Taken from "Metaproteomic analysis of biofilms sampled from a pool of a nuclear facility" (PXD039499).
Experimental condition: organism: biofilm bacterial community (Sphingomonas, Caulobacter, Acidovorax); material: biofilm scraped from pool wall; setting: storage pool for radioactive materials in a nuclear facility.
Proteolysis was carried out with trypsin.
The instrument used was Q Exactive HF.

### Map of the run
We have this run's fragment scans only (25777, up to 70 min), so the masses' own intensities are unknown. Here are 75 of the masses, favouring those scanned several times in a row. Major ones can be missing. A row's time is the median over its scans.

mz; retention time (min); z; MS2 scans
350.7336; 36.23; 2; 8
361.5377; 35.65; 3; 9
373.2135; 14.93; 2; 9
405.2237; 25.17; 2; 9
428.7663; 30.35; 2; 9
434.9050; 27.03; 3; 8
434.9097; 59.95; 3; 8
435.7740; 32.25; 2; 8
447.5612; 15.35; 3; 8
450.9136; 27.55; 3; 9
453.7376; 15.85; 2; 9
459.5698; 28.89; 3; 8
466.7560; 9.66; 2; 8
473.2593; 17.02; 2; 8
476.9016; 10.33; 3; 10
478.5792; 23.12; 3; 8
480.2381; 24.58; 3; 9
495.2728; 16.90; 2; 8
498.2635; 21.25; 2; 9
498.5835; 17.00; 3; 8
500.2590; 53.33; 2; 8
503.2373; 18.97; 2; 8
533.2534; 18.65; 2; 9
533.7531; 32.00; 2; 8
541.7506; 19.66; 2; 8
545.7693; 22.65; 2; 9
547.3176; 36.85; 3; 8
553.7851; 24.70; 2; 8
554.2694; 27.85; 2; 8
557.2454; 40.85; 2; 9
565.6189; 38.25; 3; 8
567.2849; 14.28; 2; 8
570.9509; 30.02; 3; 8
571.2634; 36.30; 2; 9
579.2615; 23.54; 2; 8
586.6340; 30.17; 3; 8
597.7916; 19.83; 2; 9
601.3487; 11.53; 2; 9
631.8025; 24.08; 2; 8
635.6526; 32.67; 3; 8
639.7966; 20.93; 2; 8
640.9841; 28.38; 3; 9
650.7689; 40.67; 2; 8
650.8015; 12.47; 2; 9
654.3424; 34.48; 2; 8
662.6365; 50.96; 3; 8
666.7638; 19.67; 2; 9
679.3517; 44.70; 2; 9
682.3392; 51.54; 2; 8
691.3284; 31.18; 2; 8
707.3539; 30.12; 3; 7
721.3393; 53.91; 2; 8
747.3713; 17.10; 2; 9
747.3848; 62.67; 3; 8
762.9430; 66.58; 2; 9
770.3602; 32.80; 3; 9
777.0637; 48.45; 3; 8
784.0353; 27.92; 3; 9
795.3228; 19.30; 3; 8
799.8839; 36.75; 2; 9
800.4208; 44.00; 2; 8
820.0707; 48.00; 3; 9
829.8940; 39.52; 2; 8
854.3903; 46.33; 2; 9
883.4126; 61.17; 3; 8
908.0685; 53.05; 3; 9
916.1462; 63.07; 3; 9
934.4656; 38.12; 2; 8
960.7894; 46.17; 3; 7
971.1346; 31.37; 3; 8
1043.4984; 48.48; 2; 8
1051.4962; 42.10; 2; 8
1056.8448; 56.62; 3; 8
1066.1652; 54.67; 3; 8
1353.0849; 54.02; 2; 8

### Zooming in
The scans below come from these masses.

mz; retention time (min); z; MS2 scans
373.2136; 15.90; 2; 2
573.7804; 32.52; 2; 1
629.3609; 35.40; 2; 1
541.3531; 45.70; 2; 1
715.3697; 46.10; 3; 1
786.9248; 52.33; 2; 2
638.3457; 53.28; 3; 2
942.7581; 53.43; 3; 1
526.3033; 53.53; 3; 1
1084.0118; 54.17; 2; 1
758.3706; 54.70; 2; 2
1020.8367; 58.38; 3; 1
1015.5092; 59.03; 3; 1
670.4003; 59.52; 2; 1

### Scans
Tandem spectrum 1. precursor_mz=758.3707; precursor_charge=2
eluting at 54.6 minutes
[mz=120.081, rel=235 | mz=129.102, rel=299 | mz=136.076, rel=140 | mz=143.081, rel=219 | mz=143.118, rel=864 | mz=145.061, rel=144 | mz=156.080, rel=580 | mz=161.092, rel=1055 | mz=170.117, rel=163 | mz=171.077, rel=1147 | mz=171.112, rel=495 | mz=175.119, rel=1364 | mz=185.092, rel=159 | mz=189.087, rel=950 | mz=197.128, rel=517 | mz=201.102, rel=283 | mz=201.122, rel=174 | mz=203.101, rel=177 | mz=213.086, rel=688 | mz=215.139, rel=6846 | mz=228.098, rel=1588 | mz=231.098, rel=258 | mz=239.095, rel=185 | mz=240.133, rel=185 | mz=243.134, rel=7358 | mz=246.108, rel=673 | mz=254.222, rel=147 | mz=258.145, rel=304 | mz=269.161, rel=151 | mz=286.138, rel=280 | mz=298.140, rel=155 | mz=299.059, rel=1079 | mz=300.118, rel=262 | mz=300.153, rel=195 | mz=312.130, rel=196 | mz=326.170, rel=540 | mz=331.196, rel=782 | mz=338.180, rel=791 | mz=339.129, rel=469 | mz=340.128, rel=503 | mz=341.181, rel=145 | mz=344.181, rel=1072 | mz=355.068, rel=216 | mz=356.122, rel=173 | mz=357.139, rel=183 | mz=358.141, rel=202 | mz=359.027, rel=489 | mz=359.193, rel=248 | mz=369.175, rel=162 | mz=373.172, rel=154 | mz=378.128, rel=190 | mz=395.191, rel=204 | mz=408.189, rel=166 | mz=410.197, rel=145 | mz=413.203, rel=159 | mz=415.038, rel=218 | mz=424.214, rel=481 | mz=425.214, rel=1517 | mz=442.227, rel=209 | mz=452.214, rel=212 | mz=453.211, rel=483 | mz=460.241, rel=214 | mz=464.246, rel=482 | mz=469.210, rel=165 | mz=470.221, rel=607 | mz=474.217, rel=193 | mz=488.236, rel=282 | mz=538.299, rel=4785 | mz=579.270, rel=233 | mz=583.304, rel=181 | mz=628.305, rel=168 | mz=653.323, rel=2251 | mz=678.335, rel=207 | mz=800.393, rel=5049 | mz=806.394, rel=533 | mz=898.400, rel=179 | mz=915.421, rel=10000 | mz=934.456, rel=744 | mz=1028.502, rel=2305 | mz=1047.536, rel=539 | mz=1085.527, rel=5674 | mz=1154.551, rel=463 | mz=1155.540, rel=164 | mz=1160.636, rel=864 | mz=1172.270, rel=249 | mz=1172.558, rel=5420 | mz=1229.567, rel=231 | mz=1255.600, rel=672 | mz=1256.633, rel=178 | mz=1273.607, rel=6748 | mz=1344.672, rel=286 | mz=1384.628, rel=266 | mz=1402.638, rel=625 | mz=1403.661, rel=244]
Marked peaks: 120.081 = imm. F, 136.076 = imm. Y, 143.118 = GI-CO internal, 145.061 = SG internal, 161.092 = TS-CO internal, 171.077 = TS-H2O internal, 171.112 = GI internal, 175.119 = y1, 189.087 = TS internal, 201.122 = LS internal, 203.101 = ET-CO internal, 213.086 = ET-H2O internal, 215.139 = a2, 228.098 = TSG-H2O internal, 231.098 = ET internal, 240.133 = SGI-H2O internal, 243.134 = b2, 246.108 = TSG internal, 258.145 = SGI internal, 286.138 = GID internal, 326.170 = b3-H2O, 338.180 = y2, 344.181 = b3, 359.193 = TSGI internal, 373.172 = SGID internal, 378.128 = DFD internal, 408.189 = y3-NH3, 413.203 = b4-H2O, 425.214 = y3, 460.241 = a5, 470.221 = b5-H2O, 488.236 = b5, 538.299 = y4, 583.304 = b6-H2O, 628.305 = y11-H2O++, 653.323 = y5, 800.393 = y6, 898.400 = y7-NH3, 915.421 = y7, 1028.502 = y8, 1085.527 = y9, 1154.551 = y10-H2O, 1155.540 = y10-NH3, 1172.558 = y10, 1255.600 = y11-H2O, 1273.607 = y11, 1384.628 = y12-H2O, 1402.638 = y12
Proposed peptide: LETSGIDFDLSYR
Reliability: 99%

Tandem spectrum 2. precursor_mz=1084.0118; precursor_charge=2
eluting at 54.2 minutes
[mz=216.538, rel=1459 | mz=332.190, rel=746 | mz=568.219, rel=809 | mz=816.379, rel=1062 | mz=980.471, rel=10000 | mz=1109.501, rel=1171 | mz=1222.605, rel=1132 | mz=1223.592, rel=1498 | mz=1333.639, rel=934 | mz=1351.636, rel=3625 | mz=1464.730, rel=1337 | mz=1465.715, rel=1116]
Marked peaks: 332.190 = y3, 816.379 = b8, 980.471 = y9, 1109.501 = y10, 1222.605 = y11, 1333.639 = y12-H2O, 1351.636 = y12, 1464.730 = y13
Proposed peptide: VSGTDGWIELEPATSYEGQK
Reliability: 90%

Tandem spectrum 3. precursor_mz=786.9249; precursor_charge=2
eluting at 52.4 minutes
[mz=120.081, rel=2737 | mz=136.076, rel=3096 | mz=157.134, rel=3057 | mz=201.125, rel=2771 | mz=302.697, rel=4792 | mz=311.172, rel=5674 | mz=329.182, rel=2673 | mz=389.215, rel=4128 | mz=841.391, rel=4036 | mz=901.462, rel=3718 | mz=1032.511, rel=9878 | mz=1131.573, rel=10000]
Marked peaks: 201.125 = SL internal, 311.172 = b4-H2O, 329.182 = b4, 389.215 = y4, 1032.511 = y10, 1131.573 = y11
Proposed peptide: AGSLIVMNDLAVAGNK
Reliability: 90%

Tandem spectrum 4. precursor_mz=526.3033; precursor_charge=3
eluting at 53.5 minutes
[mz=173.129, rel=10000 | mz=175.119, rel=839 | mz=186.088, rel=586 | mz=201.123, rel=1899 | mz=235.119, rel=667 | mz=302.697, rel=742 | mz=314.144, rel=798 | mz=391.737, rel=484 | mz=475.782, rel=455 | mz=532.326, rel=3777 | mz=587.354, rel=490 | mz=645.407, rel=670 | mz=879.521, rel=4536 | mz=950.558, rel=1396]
Marked peaks: 173.129 = a2, 175.119 = y1, 186.088 = GQ internal, 201.123 = b2, 235.119 = PH internal, 314.144 = GQQ internal, 391.737 = y6++, 475.782 = y8++, 532.326 = y4, 645.407 = y5, 879.521 = y7, 950.558 = y8
Proposed peptide: SLGQQLAPHLPFLR
Reliability: 99%

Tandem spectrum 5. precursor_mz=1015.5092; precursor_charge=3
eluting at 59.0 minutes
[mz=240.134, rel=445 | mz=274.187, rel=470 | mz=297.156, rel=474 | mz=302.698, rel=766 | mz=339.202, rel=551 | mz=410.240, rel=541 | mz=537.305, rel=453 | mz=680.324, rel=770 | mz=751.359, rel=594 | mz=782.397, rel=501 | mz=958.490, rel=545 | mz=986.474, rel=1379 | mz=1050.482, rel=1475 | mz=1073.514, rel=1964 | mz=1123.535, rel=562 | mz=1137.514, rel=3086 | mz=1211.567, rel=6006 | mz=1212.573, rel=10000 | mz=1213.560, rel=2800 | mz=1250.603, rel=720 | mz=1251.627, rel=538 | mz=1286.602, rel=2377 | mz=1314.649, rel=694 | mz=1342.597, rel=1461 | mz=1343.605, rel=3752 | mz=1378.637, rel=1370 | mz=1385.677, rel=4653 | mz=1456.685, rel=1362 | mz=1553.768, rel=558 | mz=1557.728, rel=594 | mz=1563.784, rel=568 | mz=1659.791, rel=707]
Marked peaks: 274.187 = y2, 339.202 = PALG internal, 410.240 = PALGA internal, 680.324 = y5, 751.359 = y6, 1050.482 = y9, 1073.514 = y10-CH4SO, 1123.535 = b9, 1137.514 = y10, 1250.603 = y11, 1286.602 = b10, 1378.637 = y13, 1385.677 = b11, 1553.768 = b13
Proposed peptide: LWELLHSEDYVPALGALSGNQAM(ox)QMVR
Reliability: 45%
Competing matches: LWELLHSEDYVPALGALSGNQAMQM(ox)VR (prob. 45%)

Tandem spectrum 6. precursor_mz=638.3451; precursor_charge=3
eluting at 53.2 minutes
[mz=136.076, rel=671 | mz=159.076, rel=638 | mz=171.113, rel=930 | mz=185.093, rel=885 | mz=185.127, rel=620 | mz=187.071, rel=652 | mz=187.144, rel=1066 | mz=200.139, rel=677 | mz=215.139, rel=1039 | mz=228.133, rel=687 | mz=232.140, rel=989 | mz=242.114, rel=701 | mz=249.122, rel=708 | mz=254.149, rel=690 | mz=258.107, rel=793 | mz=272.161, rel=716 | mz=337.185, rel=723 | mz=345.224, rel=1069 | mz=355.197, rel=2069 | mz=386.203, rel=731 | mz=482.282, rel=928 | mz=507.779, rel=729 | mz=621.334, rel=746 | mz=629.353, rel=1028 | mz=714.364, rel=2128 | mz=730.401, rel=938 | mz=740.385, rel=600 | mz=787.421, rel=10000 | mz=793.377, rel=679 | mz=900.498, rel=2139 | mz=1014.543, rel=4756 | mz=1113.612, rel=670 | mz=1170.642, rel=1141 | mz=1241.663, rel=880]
Marked peaks: 159.076 = GT internal, 171.113 = b2, 187.071 = GE internal, 187.144 = TL-CO internal, 200.139 = NI-CO internal, 215.139 = TL internal, 228.133 = NI internal, 232.140 = y2, 249.122 = TF internal, 254.149 = b3-H2O, 258.107 = GEA internal, 272.161 = b3, 345.224 = y3, 355.197 = b4-H2O, 386.203 = NIGT internal, 482.282 = y4, 507.779 = y9++, 621.334 = y12++, 629.353 = y5, 714.364 = y14++, 730.401 = y6, 787.421 = y7, 900.498 = y8, 1014.543 = y9, 1113.612 = y10, 1170.642 = y11, 1241.663 = y12
Proposed peptide: LGTTLGEAGVNIGTFHLGR
Reliability: 99%

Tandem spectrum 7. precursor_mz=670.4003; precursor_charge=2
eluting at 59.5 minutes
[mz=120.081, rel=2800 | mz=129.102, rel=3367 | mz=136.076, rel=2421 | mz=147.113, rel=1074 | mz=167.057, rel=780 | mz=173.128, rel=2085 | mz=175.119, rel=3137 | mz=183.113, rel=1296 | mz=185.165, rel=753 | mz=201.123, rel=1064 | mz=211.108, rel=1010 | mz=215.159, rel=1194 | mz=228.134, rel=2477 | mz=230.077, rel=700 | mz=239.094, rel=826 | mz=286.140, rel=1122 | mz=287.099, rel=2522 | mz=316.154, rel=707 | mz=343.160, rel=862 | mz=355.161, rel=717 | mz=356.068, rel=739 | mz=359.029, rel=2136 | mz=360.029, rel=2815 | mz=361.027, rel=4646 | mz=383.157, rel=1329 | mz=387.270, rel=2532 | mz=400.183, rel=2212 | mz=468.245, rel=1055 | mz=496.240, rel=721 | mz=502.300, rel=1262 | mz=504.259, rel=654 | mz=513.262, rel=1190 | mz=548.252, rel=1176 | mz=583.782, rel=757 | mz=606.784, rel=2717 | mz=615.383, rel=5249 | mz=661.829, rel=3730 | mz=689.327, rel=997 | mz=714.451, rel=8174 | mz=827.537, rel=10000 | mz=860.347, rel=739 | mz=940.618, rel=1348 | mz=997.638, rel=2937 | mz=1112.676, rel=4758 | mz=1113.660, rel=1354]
Marked peaks: 175.119 = y1, 211.108 = b2-NH3, 228.134 = b2, 230.077 = ND internal, 286.140 = DGL internal, 287.099 = NDG internal, 343.160 = b3, 383.157 = b4-NH3, 387.270 = y3, 400.183 = b4, 496.240 = b5-NH3, 502.300 = y4, 513.262 = b5, 615.383 = y5, 714.451 = y6, 827.537 = y7, 940.618 = y8, 997.638 = y9, 1112.676 = y10
Proposed peptide: LNDGLLVIDLVR
Reliability: 99%

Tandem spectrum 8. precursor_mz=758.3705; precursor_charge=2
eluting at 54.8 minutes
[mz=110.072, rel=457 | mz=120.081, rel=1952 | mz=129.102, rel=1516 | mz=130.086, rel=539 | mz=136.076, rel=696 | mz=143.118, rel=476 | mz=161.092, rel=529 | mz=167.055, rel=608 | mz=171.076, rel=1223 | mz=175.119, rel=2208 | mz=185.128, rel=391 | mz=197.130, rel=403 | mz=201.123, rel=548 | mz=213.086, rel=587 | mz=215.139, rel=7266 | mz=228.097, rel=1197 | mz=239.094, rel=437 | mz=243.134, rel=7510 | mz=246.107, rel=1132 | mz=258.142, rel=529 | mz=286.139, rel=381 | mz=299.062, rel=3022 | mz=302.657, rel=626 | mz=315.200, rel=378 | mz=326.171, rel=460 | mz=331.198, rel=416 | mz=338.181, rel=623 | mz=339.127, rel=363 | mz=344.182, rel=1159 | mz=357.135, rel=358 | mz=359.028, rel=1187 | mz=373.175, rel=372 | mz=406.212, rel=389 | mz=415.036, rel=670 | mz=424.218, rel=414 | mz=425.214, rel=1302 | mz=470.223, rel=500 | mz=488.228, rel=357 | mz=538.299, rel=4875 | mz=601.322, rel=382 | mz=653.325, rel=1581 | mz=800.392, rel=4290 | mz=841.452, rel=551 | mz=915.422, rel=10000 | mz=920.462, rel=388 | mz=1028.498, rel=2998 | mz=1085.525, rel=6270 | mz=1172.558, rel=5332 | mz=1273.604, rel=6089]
The same precursor as scan 1 and at about the same time. The peaks in common include scan 1's y4, y5, y6, y7, y8, y9, y10 and y11.
Marked peaks: 120.081 = imm. F, 136.076 = imm. Y, 175.119 = y1, 201.123 = LS internal, 215.139 = a2, 228.097 = TSG-H2O internal, 243.134 = b2, 246.107 = TSG internal, 258.142 = SGI internal, 286.139 = GID internal, 326.171 = b3-H2O, 338.181 = y2, 344.182 = b3, 425.214 = y3, 470.223 = b5-H2O, 538.299 = y4, 601.322 = b6, 653.325 = y5, 800.392 = y6, 915.422 = y7, 1028.498 = y8, 1085.525 = y9, 1172.558 = y10, 1273.604 = y11
Proposed peptide: LETSGIDFDLSYR
Reliability: 99%

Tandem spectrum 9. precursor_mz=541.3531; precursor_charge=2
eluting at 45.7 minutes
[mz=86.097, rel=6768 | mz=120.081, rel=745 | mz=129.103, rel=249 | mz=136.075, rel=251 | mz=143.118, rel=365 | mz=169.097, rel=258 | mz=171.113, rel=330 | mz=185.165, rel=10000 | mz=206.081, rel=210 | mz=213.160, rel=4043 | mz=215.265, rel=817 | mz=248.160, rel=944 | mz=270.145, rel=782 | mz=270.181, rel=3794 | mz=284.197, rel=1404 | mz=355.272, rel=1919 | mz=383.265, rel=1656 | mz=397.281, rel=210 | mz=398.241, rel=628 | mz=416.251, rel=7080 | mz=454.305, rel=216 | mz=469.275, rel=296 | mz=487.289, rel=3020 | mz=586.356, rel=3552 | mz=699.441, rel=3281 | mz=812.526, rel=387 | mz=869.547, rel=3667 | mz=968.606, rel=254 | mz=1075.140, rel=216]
Marked peaks: 86.097 = imm. L/I, 129.103 = y1-H2O, 143.118 = GL-CO internal, 169.097 = AP internal, 171.113 = GL internal, 185.165 = a2, 213.160 = b2, 248.160 = y2, 270.145 = PAT internal, 270.181 = b3, 284.197 = GLI internal, 355.272 = a4, 383.265 = b4, 397.281 = LIVA internal, 398.241 = y4-H2O, 416.251 = y4, 469.275 = y5-H2O, 487.289 = y5, 586.356 = y6, 699.441 = y7, 812.526 = y8, 869.547 = y9, 968.606 = y10
Proposed peptide: LVGLIVAPATK
Reliability: 99%

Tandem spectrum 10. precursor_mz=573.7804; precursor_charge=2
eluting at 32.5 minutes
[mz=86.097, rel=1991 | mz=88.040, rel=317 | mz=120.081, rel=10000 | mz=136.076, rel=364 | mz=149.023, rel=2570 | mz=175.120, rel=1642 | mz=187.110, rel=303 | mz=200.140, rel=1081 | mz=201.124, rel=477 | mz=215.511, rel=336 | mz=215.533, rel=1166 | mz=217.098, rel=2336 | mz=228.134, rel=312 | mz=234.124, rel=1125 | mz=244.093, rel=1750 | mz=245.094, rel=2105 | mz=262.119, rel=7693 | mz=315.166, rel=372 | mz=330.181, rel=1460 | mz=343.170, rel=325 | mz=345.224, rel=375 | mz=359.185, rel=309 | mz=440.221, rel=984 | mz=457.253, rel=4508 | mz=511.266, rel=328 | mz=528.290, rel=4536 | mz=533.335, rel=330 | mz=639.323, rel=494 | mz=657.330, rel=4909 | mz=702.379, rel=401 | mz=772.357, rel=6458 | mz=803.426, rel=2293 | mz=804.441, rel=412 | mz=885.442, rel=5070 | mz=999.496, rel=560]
Marked peaks: 86.097 = imm. L/I, 88.040 = imm. D, 120.081 = imm. F, 175.120 = y1, 200.140 = NL-CO internal, 228.134 = NL internal, 234.124 = a2, 245.094 = b2-NH3, 262.119 = b2, 343.170 = y3-NH3, 440.221 = y4-NH3, 457.253 = y4, 511.266 = y5-NH3, 528.290 = y5, 639.323 = y6-H2O, 657.330 = y6, 772.357 = y7, 885.442 = y8, 999.496 = y9
Proposed peptide: FNLDEAPNAR
Reliability: 99%

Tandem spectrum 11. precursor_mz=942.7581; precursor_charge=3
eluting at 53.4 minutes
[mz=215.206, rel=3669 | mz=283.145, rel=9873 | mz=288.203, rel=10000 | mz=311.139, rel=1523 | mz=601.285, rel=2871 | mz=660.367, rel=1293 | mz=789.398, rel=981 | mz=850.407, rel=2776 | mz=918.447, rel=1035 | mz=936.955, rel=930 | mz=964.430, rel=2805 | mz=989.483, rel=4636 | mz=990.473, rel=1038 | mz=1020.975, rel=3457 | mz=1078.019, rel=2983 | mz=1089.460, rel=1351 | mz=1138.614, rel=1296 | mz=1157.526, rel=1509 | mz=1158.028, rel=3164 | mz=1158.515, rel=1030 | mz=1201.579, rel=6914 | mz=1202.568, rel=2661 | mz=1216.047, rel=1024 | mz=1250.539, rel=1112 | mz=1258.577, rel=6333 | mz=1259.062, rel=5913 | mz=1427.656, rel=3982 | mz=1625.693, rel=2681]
Marked peaks: 283.145 = a2, 288.203 = y2, 311.139 = b2, 601.285 = y11++, 660.367 = y6, 789.398 = y7, 918.447 = y8, 964.430 = y17++, 989.483 = y9, 1020.975 = y18++, 1157.526 = y20++, 1158.028 = y20++ 13C, 1201.579 = y11, 1258.577 = y22++, 1427.656 = y13, 1625.693 = b13
Proposed peptide: YFSDC(cam)ILNDRDPEPDAEEGLSDLR
Reliability: 90%

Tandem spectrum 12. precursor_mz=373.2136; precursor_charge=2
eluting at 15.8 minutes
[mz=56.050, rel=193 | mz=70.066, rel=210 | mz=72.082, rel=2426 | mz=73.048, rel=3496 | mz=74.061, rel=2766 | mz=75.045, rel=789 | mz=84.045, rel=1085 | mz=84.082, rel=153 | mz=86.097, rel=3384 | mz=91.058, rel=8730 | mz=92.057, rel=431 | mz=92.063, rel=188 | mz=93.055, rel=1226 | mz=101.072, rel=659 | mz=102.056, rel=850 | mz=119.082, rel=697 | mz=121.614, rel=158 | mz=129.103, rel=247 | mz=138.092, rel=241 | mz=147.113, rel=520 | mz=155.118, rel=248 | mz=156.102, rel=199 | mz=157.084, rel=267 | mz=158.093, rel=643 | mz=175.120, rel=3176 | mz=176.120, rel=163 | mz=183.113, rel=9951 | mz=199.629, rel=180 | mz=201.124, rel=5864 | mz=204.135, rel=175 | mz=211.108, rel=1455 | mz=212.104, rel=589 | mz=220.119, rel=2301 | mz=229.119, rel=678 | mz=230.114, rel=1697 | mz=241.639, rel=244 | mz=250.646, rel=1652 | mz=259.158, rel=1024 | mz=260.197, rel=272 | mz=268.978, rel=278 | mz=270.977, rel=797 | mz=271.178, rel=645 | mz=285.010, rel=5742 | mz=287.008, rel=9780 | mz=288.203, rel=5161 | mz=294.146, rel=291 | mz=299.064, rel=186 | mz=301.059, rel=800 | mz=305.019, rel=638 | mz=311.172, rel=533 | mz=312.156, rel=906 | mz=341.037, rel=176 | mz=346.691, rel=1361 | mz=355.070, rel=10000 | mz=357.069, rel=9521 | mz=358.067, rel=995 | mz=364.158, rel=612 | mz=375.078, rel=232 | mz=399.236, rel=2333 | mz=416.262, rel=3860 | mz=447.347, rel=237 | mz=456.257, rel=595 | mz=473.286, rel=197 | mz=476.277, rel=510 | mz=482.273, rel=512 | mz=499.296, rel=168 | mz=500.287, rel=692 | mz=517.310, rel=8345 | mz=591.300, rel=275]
Marked peaks: -
Proposed peptide: no confident match

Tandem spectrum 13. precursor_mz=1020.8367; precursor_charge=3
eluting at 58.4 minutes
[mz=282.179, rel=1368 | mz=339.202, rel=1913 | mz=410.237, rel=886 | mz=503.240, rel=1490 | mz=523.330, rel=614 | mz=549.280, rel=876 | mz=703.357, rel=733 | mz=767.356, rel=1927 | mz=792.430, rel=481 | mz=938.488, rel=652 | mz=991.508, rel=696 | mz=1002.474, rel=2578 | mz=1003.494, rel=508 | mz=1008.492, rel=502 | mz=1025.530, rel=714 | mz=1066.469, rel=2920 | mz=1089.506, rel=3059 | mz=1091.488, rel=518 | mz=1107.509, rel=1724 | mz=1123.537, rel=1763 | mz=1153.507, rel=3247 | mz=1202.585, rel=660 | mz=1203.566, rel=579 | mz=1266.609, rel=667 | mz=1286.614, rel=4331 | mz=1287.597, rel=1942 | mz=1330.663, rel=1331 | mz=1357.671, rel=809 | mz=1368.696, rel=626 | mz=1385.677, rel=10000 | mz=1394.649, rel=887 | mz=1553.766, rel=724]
Marked peaks: 282.179 = PAL internal, 339.202 = PALG internal, 410.237 = PALGA internal, 549.280 = y4, 703.357 = y6-CH4SO, 767.356 = y6, 792.430 = b6, 1002.474 = y9-CH4SO, 1066.469 = y9, 1089.506 = y10-CH4SO, 1123.537 = b9, 1153.507 = y10, 1203.566 = y22++, 1266.609 = y11, 1286.614 = b10, 1357.671 = a11, 1385.677 = b11, 1394.649 = y13, 1553.766 = b13
Proposed peptide: LWELLHSEDYVPALGALSGNQAM(ox)QM(ox)VR
Reliability: 90%

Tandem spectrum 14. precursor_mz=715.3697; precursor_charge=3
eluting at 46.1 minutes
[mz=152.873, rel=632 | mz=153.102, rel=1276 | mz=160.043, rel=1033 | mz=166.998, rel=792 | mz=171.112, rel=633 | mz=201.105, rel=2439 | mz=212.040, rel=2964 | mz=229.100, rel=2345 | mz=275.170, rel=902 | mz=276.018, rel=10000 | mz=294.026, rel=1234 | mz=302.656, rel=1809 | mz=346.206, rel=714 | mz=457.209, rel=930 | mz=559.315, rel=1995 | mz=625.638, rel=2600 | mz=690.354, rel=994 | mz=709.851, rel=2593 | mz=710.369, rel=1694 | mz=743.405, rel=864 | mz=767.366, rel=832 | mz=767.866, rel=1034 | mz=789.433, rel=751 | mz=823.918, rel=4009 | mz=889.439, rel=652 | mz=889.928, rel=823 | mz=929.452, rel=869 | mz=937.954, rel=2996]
Marked peaks: 153.102 = b2-H2O, 171.112 = b2, 275.170 = y3, 346.206 = y4, 457.209 = PMLD internal, 559.315 = y7, 625.638 = y20+++, 690.354 = y8, 709.851 = y16++, 767.366 = y17++, 767.866 = y17++ 13C, 789.433 = y9, 823.918 = y18++, 889.439 = y19++, 929.452 = y20-NH3++, 937.954 = y20++
Proposed peptide: LGVPMLDGGSGQDKVMGGVAAGK
Reliability: 99%

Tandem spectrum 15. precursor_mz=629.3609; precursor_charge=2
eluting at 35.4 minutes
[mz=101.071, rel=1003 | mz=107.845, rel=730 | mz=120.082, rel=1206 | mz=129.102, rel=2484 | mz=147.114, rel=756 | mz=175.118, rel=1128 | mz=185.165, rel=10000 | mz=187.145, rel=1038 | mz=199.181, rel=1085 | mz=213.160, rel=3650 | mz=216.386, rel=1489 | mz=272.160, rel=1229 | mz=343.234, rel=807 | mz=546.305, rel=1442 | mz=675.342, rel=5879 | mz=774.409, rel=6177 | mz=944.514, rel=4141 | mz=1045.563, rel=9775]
Marked peaks: 175.118 = y1, 185.165 = a2, 213.160 = b2, 272.160 = TGL internal, 546.305 = y5, 675.342 = y6, 774.409 = y7, 944.514 = y9, 1045.563 = y10
Proposed peptide: IVTGLVENGVTR
Reliability: 99%

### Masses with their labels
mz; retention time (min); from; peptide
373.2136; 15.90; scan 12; unlabelled
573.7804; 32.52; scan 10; FNLDEAPNAR
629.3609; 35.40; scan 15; IVTGLVENGVTR
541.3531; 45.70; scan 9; LVGLIVAPATK
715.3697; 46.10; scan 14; LGVPMLDGGSGQDKVMGGVAAGK
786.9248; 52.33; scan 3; AGSLIVMNDLAVAGNK
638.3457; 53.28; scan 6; LGTTLGEAGVNIGTFHLGR
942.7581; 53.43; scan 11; YFSDC(cam)ILNDRDPEPDAEEGLSDLR
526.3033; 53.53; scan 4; SLGQQLAPHLPFLR
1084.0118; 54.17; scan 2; VSGTDGWIELEPATSYEGQK
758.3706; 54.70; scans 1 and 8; LETSGIDFDLSYR
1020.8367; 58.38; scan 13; LWELLHSEDYVPALGALSGNQAM(ox)QM(ox)VR
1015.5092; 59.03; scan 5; LWELLHSEDYVPALGALSGNQAM(ox)QMVR (site uncertain)
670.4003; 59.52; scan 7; LNDGLLVIDLVR